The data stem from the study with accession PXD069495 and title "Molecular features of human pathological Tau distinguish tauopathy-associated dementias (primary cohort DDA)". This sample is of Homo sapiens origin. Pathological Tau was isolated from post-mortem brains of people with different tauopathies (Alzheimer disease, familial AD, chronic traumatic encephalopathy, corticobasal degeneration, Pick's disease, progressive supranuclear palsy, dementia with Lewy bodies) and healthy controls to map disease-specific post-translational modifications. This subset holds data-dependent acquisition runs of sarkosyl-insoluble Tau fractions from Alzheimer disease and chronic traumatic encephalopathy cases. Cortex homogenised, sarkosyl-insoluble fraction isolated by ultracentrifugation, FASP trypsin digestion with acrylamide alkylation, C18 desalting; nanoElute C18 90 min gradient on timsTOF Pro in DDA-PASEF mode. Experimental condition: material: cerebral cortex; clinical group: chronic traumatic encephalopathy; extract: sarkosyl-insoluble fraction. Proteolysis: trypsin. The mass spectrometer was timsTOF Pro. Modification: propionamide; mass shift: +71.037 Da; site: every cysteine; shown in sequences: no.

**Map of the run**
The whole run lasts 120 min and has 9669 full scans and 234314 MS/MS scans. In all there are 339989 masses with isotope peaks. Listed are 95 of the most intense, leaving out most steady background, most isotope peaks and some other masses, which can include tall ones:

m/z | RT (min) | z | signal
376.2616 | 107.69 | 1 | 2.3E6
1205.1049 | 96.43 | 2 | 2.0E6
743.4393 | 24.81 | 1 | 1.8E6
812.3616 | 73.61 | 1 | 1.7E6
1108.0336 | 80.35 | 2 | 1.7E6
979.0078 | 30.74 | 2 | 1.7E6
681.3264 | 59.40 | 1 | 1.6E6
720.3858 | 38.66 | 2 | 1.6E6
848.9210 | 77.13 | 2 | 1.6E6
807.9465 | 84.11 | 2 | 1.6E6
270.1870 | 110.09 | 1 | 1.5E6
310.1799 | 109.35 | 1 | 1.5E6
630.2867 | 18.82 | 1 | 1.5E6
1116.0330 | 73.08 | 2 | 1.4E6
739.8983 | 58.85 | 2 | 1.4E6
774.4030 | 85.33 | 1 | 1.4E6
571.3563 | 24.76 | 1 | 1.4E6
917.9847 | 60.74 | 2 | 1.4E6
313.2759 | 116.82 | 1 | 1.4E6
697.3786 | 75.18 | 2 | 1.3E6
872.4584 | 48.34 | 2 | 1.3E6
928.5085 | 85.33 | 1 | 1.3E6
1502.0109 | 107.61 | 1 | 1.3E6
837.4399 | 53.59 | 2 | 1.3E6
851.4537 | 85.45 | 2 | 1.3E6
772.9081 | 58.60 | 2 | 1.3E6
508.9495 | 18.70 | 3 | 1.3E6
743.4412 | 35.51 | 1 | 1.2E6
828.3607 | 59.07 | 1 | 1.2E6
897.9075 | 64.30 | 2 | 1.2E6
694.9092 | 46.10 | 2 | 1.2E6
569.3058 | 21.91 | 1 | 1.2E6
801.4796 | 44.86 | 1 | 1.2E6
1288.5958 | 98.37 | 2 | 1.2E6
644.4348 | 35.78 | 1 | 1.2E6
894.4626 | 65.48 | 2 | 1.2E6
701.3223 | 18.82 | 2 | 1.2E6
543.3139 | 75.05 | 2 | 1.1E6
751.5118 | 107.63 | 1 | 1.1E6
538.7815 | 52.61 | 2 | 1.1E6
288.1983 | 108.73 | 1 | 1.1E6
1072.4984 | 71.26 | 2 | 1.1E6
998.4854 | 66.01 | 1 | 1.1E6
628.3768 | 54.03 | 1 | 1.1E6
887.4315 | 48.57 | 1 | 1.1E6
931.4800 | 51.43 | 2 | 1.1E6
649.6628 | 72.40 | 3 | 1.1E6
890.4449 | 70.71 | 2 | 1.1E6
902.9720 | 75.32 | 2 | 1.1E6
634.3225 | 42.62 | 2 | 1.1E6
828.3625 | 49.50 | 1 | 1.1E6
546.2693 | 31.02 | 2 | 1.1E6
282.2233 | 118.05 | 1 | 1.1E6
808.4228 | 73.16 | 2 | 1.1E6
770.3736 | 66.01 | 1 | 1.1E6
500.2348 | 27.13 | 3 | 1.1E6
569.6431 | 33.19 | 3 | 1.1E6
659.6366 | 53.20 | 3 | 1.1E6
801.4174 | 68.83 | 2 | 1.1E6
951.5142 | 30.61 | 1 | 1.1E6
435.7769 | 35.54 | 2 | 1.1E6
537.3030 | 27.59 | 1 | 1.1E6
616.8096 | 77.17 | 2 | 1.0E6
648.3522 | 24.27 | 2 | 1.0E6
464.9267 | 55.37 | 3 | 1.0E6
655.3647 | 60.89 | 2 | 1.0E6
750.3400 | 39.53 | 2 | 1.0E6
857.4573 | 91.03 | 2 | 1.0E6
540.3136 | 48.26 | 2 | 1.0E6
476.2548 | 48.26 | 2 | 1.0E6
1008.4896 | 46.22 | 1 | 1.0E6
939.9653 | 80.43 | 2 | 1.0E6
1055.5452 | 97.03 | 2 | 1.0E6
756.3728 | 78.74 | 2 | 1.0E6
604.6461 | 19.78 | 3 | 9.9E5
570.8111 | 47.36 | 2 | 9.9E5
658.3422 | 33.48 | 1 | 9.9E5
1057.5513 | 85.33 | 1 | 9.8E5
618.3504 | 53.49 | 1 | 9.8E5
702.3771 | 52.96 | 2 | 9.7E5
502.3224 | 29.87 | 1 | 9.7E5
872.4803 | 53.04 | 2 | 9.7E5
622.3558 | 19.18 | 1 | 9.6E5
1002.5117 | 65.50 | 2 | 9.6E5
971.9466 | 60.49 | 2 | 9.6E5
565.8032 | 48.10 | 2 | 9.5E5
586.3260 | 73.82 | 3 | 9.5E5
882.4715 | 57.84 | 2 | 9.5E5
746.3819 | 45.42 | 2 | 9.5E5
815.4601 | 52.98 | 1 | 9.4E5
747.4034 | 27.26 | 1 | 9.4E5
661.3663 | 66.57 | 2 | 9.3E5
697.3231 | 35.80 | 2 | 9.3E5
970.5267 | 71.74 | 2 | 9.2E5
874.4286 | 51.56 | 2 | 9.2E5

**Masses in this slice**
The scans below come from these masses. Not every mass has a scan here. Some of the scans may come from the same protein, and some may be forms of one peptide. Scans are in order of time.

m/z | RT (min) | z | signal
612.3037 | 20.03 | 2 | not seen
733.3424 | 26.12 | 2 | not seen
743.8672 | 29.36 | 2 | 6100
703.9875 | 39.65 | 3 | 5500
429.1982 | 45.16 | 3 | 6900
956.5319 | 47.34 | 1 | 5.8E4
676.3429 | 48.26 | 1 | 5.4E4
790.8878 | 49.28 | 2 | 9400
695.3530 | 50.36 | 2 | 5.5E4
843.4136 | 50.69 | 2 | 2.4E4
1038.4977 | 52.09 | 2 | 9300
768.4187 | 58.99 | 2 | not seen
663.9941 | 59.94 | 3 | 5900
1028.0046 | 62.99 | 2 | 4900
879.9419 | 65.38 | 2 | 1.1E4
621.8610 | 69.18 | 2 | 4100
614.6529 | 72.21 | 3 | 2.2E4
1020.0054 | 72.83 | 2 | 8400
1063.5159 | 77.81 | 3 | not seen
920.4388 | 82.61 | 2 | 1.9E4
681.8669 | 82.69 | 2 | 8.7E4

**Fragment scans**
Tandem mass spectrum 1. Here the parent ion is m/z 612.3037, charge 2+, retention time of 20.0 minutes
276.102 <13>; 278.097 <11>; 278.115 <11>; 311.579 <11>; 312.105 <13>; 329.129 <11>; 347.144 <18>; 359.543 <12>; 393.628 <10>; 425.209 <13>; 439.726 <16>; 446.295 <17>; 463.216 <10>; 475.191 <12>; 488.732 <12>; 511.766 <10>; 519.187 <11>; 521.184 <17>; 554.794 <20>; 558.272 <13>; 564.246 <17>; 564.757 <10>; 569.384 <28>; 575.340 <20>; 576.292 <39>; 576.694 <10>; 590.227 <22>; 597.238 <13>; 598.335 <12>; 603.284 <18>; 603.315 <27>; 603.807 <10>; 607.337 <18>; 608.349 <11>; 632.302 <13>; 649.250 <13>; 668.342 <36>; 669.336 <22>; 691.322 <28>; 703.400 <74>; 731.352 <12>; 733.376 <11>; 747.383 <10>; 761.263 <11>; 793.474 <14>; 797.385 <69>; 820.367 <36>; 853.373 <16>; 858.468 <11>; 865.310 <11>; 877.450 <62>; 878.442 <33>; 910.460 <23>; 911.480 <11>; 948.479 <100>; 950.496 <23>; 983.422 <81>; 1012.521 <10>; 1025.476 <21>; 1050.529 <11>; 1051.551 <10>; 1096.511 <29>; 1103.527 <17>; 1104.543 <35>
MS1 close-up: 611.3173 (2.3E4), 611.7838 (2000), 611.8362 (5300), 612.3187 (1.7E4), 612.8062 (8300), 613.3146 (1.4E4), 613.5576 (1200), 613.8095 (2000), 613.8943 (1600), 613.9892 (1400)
Assignments: 948.48 (y8), 703.40 (y6), 877.45 (y7), 575.34 (y5), 603.28 (p-H2O++), 347.14 (b3), 446.30 (y4), 521.18 (b4), 276.10 (b2), 649.25 (b5), 519.19 (int CQES), 761.26 (b6-NH3), 865.31 (b7), 329.13 (b3-H2O)
Best hit: CTACQESIVK
Est. probability: 90%
Other possibilities: none in contention
Protein: TNF receptor-associated factor 3 (TRAF3, Q13114)
Another precursor seems to contribute: KLYEDAQMAR, 2+, precursor 612.81. Ions: 576.29 (y5), 691.32 (y6), 820.37 (y7), 983.42 (y8), 1096.51 (y9)

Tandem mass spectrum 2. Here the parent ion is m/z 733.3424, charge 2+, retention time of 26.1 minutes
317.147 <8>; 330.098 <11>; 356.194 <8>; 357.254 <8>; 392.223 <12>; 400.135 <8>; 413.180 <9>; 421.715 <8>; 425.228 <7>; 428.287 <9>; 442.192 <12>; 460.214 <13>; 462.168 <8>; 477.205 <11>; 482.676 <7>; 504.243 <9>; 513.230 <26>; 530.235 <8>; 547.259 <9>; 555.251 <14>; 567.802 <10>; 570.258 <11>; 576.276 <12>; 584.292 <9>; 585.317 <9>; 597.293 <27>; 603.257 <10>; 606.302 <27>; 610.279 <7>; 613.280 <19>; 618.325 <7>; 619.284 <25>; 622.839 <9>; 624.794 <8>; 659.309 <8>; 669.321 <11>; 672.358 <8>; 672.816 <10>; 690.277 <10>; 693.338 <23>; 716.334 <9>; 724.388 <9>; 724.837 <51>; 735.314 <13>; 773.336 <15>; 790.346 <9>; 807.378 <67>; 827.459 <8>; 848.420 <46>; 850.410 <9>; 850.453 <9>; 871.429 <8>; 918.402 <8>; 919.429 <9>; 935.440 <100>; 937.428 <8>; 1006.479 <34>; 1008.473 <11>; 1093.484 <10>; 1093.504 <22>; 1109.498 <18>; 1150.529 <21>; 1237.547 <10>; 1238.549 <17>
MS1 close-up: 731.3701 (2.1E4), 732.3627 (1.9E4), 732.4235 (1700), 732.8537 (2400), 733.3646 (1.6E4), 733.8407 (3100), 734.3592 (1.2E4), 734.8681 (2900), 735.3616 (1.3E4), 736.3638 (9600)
Assignments: 935.44 (y8), 807.38 (y7), 724.84 (p-NH3++), 1006.48 (y9), 606.30 (y5), 513.23 (b6-H2O), 619.28 (y12++), 693.34 (y6), 1093.50 (y10), 1150.53 (y11), 773.34 (b8), 442.19 (b5-H2O), 1237.55 (y12), 790.35 (y7-NH3), 547.26 (y10++), 659.31 (b7), 918.40 (y8-NH3), 610.28 (y12-H2O++)
Best hit: DLSGSAQNSGCLSR
Est. probability: 99%
Other possibilities: none in contention
Protein: Potassium voltage-gated channel subfamily KQT member 5 (KCNQ5, Q9NR82)
Another precursor seems to contribute: AGLNCSTENM[+15.9949]PIK, 2+, precursor 732.84. Ions: 356.19 (b4), 618.33 (y5), 848.42 (y7), 1109.50 (y9)

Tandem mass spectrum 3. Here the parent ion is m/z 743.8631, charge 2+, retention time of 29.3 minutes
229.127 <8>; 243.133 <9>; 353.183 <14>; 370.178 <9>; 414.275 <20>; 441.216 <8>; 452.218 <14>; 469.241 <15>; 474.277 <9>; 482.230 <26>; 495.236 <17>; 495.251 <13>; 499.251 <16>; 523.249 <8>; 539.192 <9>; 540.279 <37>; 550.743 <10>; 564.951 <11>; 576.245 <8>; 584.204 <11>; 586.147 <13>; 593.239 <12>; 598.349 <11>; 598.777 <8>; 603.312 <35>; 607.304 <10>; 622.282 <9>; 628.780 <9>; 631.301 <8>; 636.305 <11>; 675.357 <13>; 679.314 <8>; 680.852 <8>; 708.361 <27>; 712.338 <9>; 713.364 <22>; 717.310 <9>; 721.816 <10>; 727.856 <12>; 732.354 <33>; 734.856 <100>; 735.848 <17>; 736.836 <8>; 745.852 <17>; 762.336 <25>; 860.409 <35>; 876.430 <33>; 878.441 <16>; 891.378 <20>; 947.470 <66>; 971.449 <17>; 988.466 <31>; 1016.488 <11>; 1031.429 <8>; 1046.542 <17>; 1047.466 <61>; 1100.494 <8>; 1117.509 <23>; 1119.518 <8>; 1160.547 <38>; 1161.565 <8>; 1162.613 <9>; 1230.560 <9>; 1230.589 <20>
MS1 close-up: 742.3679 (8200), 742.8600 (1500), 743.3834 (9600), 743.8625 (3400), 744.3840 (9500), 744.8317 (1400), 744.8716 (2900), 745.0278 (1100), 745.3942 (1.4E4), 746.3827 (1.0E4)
Assignments: 734.86 (p-H2O++), 860.41 (y7), 603.31 (y5), 732.35 (y6), 988.47 (y8), 482.23 (b4-NH3), 1117.51 (y9), 1230.59 (y10), 971.45 (y8-NH3), 499.25 (b4), 353.18 (b3-NH3), 550.74 (y9-NH3++), 229.13 (a2), 1100.49 (y9-NH3)
Best hit: QQLEQQEEELGR
Est. probability: 99%
Other possibilities: none in contention
Protein: Kinesin-like protein KIFC2 (KIFC2, Q96AC6)

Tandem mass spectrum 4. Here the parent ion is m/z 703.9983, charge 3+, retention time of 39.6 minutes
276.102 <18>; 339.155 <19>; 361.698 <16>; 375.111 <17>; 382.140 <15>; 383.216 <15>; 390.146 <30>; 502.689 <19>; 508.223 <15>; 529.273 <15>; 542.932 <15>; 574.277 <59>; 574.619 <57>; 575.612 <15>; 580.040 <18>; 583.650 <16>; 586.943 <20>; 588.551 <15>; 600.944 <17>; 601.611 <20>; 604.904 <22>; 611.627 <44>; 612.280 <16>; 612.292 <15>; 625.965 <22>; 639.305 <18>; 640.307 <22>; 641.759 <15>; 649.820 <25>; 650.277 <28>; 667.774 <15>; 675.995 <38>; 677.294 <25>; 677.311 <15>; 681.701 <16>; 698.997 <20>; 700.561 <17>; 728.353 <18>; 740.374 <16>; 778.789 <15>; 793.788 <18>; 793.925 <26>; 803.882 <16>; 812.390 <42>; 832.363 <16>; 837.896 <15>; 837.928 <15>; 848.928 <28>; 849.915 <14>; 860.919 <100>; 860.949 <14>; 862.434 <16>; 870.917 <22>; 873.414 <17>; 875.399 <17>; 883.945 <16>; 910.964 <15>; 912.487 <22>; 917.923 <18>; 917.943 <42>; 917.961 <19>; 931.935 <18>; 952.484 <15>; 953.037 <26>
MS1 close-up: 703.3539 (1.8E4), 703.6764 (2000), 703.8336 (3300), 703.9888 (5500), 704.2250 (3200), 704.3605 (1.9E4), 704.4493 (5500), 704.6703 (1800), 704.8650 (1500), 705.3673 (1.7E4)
Assignments: 860.92 (y17++), 574.28 (y17+++), 812.39 (y16++), 917.94 (y18++), 390.15 (b3), 276.10 (b2), 803.88 (y16-NH3++), 612.29 (y18+++), 529.27 (y6-NH3)
Best hit: TCNPPDAGPMVVHCSAGVGR
Est. probability: 60%
Other possibilities: something unlisted (prob. 40%)
Protein: Receptor-type tyrosine-protein phosphatase delta (PTPRD, P23468), if the peptide is right

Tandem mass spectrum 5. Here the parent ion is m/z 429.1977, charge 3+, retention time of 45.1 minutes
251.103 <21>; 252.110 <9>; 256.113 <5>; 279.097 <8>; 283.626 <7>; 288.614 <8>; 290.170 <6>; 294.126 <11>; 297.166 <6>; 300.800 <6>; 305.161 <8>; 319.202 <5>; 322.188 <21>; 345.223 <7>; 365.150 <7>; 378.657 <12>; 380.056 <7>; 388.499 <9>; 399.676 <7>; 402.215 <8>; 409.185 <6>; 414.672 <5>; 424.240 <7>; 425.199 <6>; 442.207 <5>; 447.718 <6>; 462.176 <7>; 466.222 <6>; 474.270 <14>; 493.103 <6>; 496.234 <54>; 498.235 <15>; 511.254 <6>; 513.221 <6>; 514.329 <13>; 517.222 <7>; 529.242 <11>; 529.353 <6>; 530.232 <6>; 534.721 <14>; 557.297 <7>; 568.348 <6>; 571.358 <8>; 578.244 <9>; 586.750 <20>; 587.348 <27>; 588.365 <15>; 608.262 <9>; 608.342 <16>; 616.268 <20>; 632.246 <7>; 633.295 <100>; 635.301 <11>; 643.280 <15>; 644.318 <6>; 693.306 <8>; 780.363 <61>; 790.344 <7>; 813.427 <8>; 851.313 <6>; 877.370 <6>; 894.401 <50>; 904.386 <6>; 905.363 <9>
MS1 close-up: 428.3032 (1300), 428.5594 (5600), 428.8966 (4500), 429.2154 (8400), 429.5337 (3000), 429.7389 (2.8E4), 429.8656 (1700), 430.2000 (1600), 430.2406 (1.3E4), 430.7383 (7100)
Assignments: 633.30 (y4), 780.36 (y5), 496.23 (y3), 894.40 (y6), 251.10 (int DY-CO), 322.19 (y2), 586.75 (y8++), 616.27 (y4-NH3), 529.24 (y7++), 578.24 (y8-NH3++), 305.16 (y2-NH3), 279.10 (int DY), 790.34 (b6), 877.37 (y6-NH3)
Best hit: IDYNFHCFR
Est. probability: 99%
Other possibilities: none in contention
Protein: Ras-related GTP-binding protein C (RRAGC, Q9HB90) (or a close relative)

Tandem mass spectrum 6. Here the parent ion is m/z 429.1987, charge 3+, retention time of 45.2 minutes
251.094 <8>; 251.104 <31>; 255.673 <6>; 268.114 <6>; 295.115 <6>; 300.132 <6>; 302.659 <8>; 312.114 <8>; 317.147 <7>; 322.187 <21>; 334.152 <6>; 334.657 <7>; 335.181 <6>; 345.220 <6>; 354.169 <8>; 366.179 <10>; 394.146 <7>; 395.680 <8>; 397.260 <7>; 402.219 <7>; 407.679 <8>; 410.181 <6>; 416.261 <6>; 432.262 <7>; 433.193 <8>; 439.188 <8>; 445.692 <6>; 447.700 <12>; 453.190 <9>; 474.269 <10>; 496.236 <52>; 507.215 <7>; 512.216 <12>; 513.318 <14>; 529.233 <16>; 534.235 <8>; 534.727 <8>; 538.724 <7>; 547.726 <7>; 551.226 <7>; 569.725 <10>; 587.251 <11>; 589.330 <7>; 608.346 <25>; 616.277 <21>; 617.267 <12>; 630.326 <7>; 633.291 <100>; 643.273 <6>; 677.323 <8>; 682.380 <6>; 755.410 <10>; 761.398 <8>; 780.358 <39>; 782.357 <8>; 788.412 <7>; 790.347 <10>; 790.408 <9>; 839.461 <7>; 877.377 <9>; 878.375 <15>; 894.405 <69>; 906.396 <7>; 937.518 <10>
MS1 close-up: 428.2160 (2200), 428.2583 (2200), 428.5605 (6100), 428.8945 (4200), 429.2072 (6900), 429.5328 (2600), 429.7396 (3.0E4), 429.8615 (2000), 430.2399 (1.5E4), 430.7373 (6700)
The same precursor as scan 5 and at about the same time. The peaks in common include that scan's b6, y2, y3, y4, y5, y6 and y7++.
Assignments: 633.29 (y4), 894.41 (y6), 496.24 (y3), 780.36 (y5), 616.28 (y4-NH3), 322.19 (y2), 529.23 (y7++), 447.70 (y6++), 790.35 (b6), 877.38 (y6-NH3), 439.19 (y6-NH3++), 395.68 (b6++), 547.73 (b8-NH3++), 317.15 (y4++)
Best hit: IDYNFHCFR
Est. probability: 99%
Other possibilities: none in contention
Protein: Ras-related GTP-binding protein C (RRAGC, Q9HB90) (or a close relative)

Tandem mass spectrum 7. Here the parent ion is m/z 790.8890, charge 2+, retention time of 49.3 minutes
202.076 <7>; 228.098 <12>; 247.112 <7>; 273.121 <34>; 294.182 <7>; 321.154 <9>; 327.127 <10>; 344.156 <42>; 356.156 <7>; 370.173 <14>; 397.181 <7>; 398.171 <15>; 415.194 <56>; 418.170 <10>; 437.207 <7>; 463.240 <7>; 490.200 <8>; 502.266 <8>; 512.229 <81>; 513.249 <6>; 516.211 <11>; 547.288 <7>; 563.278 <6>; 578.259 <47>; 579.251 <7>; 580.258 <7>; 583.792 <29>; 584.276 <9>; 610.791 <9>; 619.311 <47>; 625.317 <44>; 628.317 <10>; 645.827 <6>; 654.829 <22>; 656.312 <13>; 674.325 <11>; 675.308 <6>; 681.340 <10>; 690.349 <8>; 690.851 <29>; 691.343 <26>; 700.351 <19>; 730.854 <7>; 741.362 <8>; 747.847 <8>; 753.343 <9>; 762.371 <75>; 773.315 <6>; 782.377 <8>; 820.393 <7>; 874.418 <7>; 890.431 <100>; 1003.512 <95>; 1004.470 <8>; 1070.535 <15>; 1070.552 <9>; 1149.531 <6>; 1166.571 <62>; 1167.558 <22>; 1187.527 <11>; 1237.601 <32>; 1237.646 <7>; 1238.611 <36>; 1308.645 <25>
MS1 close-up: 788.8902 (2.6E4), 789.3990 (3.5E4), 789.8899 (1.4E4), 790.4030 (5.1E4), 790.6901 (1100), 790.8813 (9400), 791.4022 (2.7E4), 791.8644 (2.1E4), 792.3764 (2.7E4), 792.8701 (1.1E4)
Assignments: 890.43 (y6), 1003.51 (y7), 512.23 (y3), 762.37 (y5), 1166.57 (y8), 415.19 (b5), 578.26 (b6), 619.31 (y9++), 625.32 (y4), 344.16 (b4), 1238.61 (y9 isotope), 273.12 (b3), 1237.60 (y9), 583.79 (y8++), 691.34 (b7), 1308.65 (y10), 654.83 (y10++), 398.17 (b5-NH3), 327.13 (b4-NH3), 610.79 (y9-NH3++), 321.15 (y2-NH3), 690.35 (y11++), 502.27 (y7++), 782.38 (p-NH3++), 437.21 (y6-NH3++), 397.18 (b5-H2O)
Best hit: SNAAAYLQHLCYR
Est. probability: 99%
Other possibilities: none in contention
Protein: Catenin delta-1 (CTNND1, O60716)

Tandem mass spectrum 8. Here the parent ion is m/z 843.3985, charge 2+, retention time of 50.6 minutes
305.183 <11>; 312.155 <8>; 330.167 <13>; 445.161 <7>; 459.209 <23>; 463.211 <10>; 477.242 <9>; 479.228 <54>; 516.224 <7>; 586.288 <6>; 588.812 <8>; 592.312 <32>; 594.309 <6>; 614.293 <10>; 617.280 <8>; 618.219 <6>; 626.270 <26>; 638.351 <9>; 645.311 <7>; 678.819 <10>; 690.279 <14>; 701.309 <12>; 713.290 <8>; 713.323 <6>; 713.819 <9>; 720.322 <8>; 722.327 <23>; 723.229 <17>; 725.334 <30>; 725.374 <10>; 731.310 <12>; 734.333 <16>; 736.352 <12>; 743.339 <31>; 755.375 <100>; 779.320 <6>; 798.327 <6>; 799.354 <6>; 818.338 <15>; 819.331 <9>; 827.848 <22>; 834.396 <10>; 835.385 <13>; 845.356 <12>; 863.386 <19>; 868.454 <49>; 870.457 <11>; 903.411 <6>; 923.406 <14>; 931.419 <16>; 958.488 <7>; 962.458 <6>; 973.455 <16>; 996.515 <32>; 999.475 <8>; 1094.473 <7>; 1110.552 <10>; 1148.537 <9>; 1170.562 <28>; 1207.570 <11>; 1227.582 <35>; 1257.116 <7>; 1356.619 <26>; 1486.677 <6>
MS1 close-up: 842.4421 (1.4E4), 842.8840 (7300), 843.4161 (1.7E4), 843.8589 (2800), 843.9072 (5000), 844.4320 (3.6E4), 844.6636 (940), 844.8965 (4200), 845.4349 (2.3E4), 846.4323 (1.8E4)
Assignments: 755.38 (y6), 479.23 (y4), 868.45 (y7), 1227.58 (y10), 592.31 (y5), 996.52 (y8), 743.34 (y12++), 1170.56 (y9), 1356.62 (y11), 459.21 (b4), 734.33 (y12-H2O++), 931.42 (b8), 818.34 (b7), 690.28 (b6), 330.17 (b3), 305.18 (y3), 1207.57 (b10), 614.29 (y10++), 834.40 (p-H2O++), 678.82 (y11++), 312.16 (b3-H2O), 516.22 (b5), 1094.47 (b9)
Best hit: SLEEGCQIYLCGTK
Est. probability: 99%
Other possibilities: none in contention
Protein: Ras-related protein Rab-24 (RAB24, Q969Q5)

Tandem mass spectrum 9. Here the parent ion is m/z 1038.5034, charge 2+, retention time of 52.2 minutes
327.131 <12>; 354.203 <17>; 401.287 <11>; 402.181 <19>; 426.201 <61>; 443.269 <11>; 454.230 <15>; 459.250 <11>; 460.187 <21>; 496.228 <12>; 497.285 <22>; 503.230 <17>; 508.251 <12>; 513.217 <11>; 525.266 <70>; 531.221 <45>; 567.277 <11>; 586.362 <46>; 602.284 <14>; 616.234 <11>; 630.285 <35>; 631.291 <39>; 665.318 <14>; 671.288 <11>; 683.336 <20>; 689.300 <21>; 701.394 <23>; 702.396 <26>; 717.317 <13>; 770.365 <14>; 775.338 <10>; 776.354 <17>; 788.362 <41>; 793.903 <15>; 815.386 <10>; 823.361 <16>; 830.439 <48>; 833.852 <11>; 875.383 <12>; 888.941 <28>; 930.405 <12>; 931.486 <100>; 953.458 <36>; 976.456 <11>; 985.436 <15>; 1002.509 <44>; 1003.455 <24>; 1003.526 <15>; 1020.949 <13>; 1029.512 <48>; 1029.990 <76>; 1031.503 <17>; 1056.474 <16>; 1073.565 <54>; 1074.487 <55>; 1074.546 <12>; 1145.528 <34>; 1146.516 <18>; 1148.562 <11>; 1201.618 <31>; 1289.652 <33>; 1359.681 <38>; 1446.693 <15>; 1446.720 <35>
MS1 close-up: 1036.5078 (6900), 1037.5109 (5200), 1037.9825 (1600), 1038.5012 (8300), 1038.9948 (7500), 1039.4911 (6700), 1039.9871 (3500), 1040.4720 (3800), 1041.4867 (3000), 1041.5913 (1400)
Assignments: 931.49 (y8), 1029.99 (p-NH3++), 1074.49 (b11), 1073.57 (y10), 830.44 (y7), 1029.51 (p-H2O++), 586.36 (y5), 531.22 (b5), 1002.51 (y9), 788.36 (b8), 1359.68 (y13), 953.46 (y18++), 630.29 (b6), 1446.72 (y14), 1145.53 (b12), 1201.62 (y11), 888.94 (y17++), 1003.46 (b10), 701.39 (y6), 460.19 (int VEGC), 503.23 (a5), 1056.47 (b11-H2O), 985.44 (b10-H2O), 770.37 (b8-H2O), 717.32 (b7), 875.38 (b9), 401.29 (y3), 513.22 (b5-H2O)
Best hit: AVEGCVSASQAATEDGQLLR
Est. probability: 99%
Other possibilities: none in contention
Protein: Talin-1 (TLN1, Q9Y490)

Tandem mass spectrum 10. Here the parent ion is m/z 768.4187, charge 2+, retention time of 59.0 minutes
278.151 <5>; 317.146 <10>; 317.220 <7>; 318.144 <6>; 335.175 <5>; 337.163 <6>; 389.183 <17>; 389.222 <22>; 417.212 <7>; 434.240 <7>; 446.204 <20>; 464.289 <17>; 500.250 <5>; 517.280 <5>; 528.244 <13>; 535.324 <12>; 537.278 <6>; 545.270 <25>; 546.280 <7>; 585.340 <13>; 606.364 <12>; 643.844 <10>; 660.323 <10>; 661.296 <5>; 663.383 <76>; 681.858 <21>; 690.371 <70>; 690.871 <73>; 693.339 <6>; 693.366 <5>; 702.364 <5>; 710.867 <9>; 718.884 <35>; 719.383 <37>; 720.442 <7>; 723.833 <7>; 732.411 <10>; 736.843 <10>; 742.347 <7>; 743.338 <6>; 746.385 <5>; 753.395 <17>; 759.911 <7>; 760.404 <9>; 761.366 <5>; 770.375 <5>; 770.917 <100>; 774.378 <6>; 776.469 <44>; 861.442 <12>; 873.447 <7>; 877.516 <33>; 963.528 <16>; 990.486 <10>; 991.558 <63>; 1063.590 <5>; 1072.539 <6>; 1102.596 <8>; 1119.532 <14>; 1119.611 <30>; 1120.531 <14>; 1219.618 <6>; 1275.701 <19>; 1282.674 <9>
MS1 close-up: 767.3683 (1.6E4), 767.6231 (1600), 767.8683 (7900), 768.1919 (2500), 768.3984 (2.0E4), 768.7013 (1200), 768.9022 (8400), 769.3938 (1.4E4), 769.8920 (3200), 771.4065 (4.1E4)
Assignments: 663.38 (y7), 690.87 (y13++ isotope), 690.37 (y13++), 991.56 (y10), 776.47 (y8), 719.38 (y14++ isotope), 718.88 (y14++), 877.52 (y9), 1119.61 (y11), 545.27 (b5), 681.86 (y13-NH3++), 446.20 (int GPYQ), 464.29 (y4), 389.18 (int PYQ), 528.24 (b5-NH3), 606.36 (y6), 535.32 (y5), 1282.67 (y12), 1102.60 (y11-NH3), 742.35 (b7-H2O), 759.91 (p-NH3++), 417.21 (b4), 317.22 (y3), 873.45 (b8), 743.34 (b7-NH3), 1219.62 (b12), 1072.54 (b11), 318.14 (int GPY), 517.28 (a5)
Best hit: VGPYQNTIGAAFVAK
Est. probability: 99%
Other possibilities: none in contention
Protein: Ras-related protein Rab-24 (RAB24, Q969Q5)

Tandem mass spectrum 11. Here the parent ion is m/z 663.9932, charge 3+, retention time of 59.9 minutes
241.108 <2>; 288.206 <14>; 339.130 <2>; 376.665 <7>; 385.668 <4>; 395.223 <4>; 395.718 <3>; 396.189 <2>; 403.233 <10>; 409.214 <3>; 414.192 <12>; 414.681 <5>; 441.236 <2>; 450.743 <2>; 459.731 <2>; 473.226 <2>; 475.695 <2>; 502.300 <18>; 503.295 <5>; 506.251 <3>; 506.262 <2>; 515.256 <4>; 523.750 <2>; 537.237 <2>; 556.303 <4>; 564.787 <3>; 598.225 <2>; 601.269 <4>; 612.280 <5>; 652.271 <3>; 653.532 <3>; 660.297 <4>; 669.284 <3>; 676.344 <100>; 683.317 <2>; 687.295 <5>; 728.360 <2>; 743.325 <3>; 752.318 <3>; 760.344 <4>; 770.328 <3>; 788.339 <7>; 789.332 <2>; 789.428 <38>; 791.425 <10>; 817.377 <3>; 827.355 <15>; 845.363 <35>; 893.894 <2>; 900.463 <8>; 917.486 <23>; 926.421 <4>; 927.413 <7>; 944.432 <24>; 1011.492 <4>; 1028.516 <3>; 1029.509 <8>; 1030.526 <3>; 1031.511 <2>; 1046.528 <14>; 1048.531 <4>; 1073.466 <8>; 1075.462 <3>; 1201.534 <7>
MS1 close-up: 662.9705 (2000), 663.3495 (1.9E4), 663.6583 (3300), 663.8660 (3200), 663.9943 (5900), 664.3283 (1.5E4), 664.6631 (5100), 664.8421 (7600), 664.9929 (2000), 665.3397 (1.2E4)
Assignments: 676.34 (y5), 789.43 (y6), 845.36 (b9), 944.43 (b10), 917.49 (y7), 502.30 (y4), 827.36 (b9-H2O), 1046.53 (y8), 288.21 (y2), 403.23 (y3), 900.46 (y7-NH3), 1029.51 (y8-NH3), 1073.47 (b11), 788.34 (b8), 1201.53 (b12), 927.41 (b10-NH3), 687.30 (b7), 515.26 (y8-NH3++), 926.42 (b10-H2O), 395.22 (y6++), 760.34 (a8), 770.33 (b8-H2O), 669.28 (b7-H2O), 1028.52 (y8-H2O), 564.79 (y9-NH3++), 396.19 (b4-H2O)
Best hit: SPQTN[+0.9840]GTTGVEQICVDIR
Est. probability: 95%
Other possibilities: none in contention
Protein: Neuronal membrane glycoprotein M6-b (GPM6B, Q13491)

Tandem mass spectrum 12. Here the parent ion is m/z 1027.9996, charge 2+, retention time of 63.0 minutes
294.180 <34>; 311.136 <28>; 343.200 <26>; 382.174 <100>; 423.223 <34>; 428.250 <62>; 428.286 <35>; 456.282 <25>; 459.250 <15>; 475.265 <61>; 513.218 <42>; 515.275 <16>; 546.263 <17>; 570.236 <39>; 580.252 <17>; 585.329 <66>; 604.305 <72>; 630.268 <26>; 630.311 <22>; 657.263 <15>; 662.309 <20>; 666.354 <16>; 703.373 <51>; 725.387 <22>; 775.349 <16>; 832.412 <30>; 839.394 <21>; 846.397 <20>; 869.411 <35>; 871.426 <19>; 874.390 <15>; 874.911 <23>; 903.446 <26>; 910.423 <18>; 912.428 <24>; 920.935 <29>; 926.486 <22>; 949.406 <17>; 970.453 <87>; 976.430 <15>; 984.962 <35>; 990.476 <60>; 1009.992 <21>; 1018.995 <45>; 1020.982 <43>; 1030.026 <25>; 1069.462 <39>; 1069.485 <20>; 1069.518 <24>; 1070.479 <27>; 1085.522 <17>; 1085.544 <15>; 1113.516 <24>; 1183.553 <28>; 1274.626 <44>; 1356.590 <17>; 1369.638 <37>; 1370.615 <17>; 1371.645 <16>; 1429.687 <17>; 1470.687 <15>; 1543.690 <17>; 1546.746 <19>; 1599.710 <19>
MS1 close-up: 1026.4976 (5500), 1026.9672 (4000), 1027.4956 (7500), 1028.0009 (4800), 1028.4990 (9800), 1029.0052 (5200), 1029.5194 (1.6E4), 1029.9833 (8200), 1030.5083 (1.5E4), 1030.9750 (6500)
Assignments: 970.45 (y8), 585.33 (b5), 1019.00 (p-H2O++), 1369.64 (y12), 869.41 (y7), 428.29 (a4), 423.22 (y3), 294.18 (y2), 920.94 (y16++), 1183.55 (y10), 343.20 (b3), 456.28 (b4), 912.43 (y16-NH3++), 1069.52 (y9), 725.39 (b7-H2O), 1599.71 (y14), 1085.54 (b10), 1470.69 (y13)
Best hit: LTQIETGENVTGM[+15.9949]ELEFK
Est. probability: 99%
Other possibilities: none in contention
Protein: Receptor-type tyrosine-protein phosphatase delta (PTPRD, P23468)

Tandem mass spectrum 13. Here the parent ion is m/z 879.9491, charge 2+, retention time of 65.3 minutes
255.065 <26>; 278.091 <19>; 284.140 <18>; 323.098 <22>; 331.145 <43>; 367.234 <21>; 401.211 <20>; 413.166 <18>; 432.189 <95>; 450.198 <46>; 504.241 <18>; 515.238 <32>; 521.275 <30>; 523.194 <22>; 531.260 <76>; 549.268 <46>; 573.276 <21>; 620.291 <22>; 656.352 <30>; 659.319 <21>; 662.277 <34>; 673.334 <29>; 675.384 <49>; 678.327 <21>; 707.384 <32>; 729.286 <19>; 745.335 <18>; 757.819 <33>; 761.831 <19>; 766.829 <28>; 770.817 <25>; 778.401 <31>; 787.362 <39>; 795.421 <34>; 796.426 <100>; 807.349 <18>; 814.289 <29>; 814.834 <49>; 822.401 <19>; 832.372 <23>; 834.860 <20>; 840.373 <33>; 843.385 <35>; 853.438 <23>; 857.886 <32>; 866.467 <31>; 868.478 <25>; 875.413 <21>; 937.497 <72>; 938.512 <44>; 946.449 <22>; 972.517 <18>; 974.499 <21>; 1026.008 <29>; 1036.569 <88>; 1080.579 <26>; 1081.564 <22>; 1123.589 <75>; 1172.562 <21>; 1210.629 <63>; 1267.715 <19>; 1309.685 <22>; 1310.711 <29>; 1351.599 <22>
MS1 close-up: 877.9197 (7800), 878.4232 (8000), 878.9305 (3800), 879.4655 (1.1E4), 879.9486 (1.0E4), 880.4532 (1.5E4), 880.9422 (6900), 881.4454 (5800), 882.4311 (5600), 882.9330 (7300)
Assignments: 432.19 (b4-H2O), 1036.57 (y9), 531.26 (b5-H2O), 1123.59 (y10), 937.50 (y8), 1210.63 (y11), 549.27 (b5), 450.20 (b4), 331.15 (b3-H2O), 795.42 (y6), 778.40 (y6-NH3), 866.47 (y7), 946.45 (b10-H2O), 1309.69 (y12), 875.41 (b9-H2O), 822.40 (b8)
Best hit: NSFTVSSVAAPSWLHR
Est. probability: 90%
Other possibilities: none in contention
Protein: Vigilin (HDLBP, Q00341)

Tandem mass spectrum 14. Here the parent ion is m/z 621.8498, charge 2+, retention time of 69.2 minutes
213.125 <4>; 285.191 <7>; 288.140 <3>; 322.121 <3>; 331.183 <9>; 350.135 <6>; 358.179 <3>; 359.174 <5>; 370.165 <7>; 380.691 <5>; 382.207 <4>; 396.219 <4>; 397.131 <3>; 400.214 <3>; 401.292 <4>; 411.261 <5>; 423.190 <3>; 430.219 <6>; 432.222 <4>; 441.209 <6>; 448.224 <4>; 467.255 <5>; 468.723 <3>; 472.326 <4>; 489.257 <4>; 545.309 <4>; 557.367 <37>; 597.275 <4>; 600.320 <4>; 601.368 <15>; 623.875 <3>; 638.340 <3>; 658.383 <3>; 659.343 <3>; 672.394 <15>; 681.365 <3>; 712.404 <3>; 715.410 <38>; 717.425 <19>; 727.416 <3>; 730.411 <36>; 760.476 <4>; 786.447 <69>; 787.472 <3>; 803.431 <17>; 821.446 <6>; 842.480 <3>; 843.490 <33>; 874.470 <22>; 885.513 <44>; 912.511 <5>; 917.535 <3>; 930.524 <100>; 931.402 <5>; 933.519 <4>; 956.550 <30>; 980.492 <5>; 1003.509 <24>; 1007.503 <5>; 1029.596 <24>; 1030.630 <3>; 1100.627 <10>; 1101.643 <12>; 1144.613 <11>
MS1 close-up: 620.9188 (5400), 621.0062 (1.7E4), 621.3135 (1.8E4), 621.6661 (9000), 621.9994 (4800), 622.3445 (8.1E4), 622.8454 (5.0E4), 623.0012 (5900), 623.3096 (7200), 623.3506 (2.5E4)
Assignments: 930.52 (y8), 730.41 (y6), 843.49 (y7), 1029.60 (y9), 601.37 (y5), 1100.63 (y10), 912.51 (y8-H2O), 401.29 (y3), 382.21 (b5-H2O), 472.33 (y4), 712.40 (y6-H2O), 400.21 (b5)
Best hit: AAAVSLEEALLR
Est. probability: 90%
Other possibilities: none in contention
Protein: Kinesin-like protein KIFC2 (KIFC2, Q96AC6)

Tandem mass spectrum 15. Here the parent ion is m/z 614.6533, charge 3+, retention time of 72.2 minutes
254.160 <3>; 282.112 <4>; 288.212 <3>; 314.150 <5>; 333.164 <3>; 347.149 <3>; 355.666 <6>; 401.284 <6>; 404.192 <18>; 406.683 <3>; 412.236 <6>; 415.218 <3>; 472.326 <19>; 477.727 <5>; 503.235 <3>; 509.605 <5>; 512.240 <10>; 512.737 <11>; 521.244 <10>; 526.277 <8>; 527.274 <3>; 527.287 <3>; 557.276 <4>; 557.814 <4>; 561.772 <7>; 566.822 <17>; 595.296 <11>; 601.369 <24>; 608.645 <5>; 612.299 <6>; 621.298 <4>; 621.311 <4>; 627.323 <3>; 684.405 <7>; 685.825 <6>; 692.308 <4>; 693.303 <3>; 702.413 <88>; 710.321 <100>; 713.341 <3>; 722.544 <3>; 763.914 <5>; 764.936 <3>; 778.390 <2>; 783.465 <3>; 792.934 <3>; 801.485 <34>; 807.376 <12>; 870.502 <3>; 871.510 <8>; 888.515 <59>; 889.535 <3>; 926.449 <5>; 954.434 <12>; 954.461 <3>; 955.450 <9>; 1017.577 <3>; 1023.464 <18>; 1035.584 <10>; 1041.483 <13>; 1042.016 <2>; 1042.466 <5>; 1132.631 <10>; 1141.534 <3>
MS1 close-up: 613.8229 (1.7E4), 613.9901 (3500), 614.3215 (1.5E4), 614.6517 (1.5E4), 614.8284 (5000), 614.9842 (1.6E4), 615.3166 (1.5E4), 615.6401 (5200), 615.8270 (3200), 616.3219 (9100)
Assignments: none made
Best hit: no reliable match

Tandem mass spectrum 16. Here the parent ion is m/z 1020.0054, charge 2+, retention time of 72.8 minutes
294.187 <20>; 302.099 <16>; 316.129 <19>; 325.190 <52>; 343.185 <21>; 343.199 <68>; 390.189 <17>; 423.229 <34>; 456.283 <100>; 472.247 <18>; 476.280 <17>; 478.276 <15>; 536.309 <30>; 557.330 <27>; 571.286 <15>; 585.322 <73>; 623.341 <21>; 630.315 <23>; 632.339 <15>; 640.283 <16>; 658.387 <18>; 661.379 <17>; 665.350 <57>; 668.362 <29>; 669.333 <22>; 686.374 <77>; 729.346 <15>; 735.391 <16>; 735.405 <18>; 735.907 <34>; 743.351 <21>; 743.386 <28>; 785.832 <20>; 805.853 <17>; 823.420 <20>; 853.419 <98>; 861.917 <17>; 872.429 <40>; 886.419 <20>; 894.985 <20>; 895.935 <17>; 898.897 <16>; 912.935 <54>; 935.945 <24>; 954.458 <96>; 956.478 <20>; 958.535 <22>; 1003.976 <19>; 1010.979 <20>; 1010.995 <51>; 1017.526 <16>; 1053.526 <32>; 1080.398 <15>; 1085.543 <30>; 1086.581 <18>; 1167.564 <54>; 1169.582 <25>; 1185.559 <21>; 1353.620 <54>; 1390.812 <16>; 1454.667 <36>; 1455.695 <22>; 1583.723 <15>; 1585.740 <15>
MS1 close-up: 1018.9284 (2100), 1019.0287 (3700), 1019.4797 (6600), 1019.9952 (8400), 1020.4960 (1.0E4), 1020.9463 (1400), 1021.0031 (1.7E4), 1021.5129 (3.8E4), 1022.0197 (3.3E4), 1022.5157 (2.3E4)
Relative to scan 12, the neutral mass is about 15.99 Da lighter. Recurring here: that scan's b3, b4, b5, b10 and y3. Moved by the same mass: that scan's y7 to 853.42, y8 to 954.46, y9 to 1053.53, y10 to 1167.56, y12 to 1353.62.
Assignments: 456.28 (b4), 853.42 (y7), 954.46 (y8), 686.37 (b6), 585.32 (b5), 343.20 (b3), 665.35 (y5), 912.94 (y16++), 1353.62 (y12), 1167.56 (y10), 325.19 (b3-H2O), 1011.00 (p-H2O++), 872.43 (b8), 1454.67 (y13), 423.23 (y3), 1053.53 (y9), 536.31 (y4), 1085.54 (b10), 668.36 (b6-H2O), 743.39 (b7), 557.33 (a5), 1169.58 (b11-NH3), 669.33 (b6-NH3), 1583.72 (y14)
Best hit: LTQIETGENVTGMELEFK
Est. probability: 99%
Other possibilities: none in contention
Protein: Receptor-type tyrosine-protein phosphatase delta (PTPRD, P23468)

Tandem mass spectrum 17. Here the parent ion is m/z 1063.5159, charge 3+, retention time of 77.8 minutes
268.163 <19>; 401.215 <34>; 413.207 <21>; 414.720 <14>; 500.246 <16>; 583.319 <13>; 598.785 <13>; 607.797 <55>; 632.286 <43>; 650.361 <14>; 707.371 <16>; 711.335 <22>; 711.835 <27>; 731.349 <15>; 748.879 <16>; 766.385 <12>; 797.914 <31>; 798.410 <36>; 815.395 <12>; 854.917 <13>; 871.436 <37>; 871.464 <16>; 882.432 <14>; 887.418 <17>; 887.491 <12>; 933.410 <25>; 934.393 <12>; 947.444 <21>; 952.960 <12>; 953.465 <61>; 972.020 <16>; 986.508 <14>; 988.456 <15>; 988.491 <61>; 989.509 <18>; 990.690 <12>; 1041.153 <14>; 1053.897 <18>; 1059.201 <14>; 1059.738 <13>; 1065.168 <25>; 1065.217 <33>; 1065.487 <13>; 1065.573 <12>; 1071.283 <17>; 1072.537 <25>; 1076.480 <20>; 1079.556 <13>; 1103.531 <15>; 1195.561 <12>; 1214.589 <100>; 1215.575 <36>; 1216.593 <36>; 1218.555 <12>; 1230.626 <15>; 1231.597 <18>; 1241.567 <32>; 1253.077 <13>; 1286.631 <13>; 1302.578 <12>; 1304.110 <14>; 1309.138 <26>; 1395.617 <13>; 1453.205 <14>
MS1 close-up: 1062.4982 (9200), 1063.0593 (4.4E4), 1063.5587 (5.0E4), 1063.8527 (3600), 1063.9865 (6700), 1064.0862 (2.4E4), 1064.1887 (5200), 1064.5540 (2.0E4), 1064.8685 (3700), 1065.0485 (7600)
Assignments: 1215.58 (y26-NH3++), 711.84 (y14++ isotope), 711.34 (y14++), 413.21 (y8++), 1103.53 (y23++), 882.43 (y9), 1195.56 (y12)
Best hit: GQVSWALGALSSGGPGTQLPEGQQGPPAGCPGR
Est. probability: 60%
Other possibilities: something unlisted (prob. 40%)
Protein: Kinesin-like protein KIFC2 (KIFC2, Q96AC6), if the peptide is right

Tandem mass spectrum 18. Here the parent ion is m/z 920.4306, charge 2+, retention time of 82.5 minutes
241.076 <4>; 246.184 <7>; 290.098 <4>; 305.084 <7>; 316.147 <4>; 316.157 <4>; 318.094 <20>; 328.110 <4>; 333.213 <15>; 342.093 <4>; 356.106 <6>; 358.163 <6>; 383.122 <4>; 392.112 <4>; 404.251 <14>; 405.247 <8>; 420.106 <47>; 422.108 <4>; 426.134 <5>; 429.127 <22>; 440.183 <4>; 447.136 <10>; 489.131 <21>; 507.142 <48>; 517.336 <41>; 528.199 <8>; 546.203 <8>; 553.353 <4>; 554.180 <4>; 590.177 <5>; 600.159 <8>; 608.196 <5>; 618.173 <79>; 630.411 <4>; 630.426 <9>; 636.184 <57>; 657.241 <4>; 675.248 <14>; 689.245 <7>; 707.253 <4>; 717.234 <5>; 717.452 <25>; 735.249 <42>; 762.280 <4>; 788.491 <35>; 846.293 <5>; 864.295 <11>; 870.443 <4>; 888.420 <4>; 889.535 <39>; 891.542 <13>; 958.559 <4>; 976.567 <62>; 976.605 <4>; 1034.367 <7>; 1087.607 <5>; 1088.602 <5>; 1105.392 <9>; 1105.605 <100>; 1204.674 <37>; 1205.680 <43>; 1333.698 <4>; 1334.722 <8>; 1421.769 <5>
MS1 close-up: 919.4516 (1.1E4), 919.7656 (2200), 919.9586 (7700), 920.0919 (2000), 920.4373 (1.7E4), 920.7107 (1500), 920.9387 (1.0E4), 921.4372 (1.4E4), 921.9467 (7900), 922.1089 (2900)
Assignments: 1105.61 (y11), 618.17 (b5-H2O), 976.57 (y10), 636.18 (b5), 507.14 (b4), 420.11 (b3), 1205.68 (y12 isotope), 735.25 (b6), 517.34 (y5), 889.54 (y9), 1204.67 (y12), 788.49 (y8), 717.45 (y7), 489.13 (b4-H2O), 318.09 (int DDS), 333.21 (y3), 404.25 (y4), 864.30 (b7), 447.14 (int DDSE), 1105.39 (b10-H2O), 305.08 (b2), 246.18 (y2), 1034.37 (b9-H2O), 356.11 (b3-CH4SO), 358.16 (int EVE), 717.23 (b6-H2O), 846.29 (b7-H2O), 1087.61 (y11-H2O), 1088.60 (y11-NH3), 707.25 (a6), 1333.70 (y13), 958.56 (y10-H2O), 392.11 (a3), 630.41 (y6)
Best hit: [+42.0106]-M[+15.9949]DDSEVESTASILASVK
Est. probability: 99%
Other possibilities: none in contention
Protein: Catenin delta-1 (CTNND1, O60716)

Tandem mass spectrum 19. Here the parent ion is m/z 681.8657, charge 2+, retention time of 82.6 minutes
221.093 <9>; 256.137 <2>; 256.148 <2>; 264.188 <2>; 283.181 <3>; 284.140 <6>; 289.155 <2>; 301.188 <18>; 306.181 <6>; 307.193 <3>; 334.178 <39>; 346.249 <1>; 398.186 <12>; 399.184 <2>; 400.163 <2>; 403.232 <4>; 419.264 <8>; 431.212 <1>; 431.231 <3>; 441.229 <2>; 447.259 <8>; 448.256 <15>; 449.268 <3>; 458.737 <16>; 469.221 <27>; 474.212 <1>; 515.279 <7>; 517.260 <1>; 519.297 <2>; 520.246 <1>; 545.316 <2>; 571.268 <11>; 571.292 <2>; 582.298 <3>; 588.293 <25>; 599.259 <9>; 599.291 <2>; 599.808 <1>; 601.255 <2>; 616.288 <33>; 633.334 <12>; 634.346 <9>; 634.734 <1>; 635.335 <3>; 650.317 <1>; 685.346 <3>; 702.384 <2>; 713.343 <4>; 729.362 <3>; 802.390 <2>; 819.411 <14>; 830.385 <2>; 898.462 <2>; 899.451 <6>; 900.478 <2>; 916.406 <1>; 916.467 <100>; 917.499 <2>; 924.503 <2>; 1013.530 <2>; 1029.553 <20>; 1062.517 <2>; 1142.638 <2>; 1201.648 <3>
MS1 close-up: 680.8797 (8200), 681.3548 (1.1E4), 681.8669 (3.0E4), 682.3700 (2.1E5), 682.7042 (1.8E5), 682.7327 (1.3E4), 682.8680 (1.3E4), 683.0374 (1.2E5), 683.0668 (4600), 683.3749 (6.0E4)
Assignments: 916.47 (y8), 334.18 (b3), 616.29 (int PWNAF), 469.22 (int PWNA), 1029.55 (y9), 301.19 (y3), 458.74 (y8++), 448.26 (y4), 819.41 (y7), 398.19 (int PWN), 633.33 (y6), 221.09 (b2), 419.26 (a4), 447.26 (b4), 515.28 (y9++), 284.14 (int PW), 306.18 (a3), 899.45 (y8-NH3), 713.34 (int PWNAFP), 431.23 (y4-NH3), 519.30 (y5), 898.46 (b8-NH3), 802.39 (y7-NH3), 1142.64 (y10)
Best hit: YGIIPWNAFPGK
Est. probability: 99%
Other possibilities: none in contention
Protein: Neuronal membrane glycoprotein M6-b (GPM6B, Q13491)

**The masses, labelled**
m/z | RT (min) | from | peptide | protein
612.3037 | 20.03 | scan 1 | CTACQESIVK | TRAF3
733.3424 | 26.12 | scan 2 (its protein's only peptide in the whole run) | DLSGSAQNSGCLSR | KCNQ5 (rests on one peptide)
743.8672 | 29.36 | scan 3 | QQLEQQEEELGR | KIFC2
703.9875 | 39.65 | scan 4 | TCNPPDAGPMVVHCSAGVGR (uncertain) | PTPRD, if the peptide is right
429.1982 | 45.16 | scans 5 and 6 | IDYNFHCFR | RRAGC (or a close relative)
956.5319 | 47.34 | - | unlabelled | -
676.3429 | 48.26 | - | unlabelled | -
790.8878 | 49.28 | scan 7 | SNAAAYLQHLCYR | CTNND1
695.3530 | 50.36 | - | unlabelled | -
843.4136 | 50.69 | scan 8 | SLEEGCQIYLCGTK | RAB24
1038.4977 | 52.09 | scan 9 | AVEGCVSASQAATEDGQLLR | TLN1
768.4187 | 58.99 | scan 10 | VGPYQNTIGAAFVAK | RAB24
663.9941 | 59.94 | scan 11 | SPQTN[+0.9840]GTTGVEQICVDIR | GPM6B
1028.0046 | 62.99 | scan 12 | LTQIETGENVTGM[+15.9949]ELEFK | PTPRD
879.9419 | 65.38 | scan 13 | NSFTVSSVAAPSWLHR | HDLBP
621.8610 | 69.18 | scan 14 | AAAVSLEEALLR | KIFC2
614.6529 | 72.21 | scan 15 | unlabelled | -
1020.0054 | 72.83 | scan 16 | LTQIETGENVTGMELEFK | PTPRD
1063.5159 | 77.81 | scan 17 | GQVSWALGALSSGGPGTQLPEGQQGPPAGCPGR (uncertain) | KIFC2, if the peptide is right
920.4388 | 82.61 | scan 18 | [+42.0106]-M[+15.9949]DDSEVESTASILASVK | CTNND1
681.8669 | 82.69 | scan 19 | YGIIPWNAFPGK | GPM6B

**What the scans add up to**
- Scans 3 and 14: 2 peptides of Kinesin-like protein KIFC2 (KIFC2, Q96AC6). These scans cover residues 76-87 and 211-222 of its 838 residues. Scan 17 may belong here too.
- Scans 7 and 18: 2 peptides of Catenin delta-1 (CTNND1, O60716). These scans cover residues 1-17 and 384-396 of its 968 residues.
- Scans 8 and 10: 2 peptides of Ras-related protein Rab-24 (RAB24, Q969Q5). These scans cover residues 34-48 and 108-121 of its 203 residues.
- Scans 11 and 19: 2 peptides of Neuronal membrane glycoprotein M6-b (GPM6B, Q13491). These scans cover residues 173-190 and 192-203 of its 265 residues.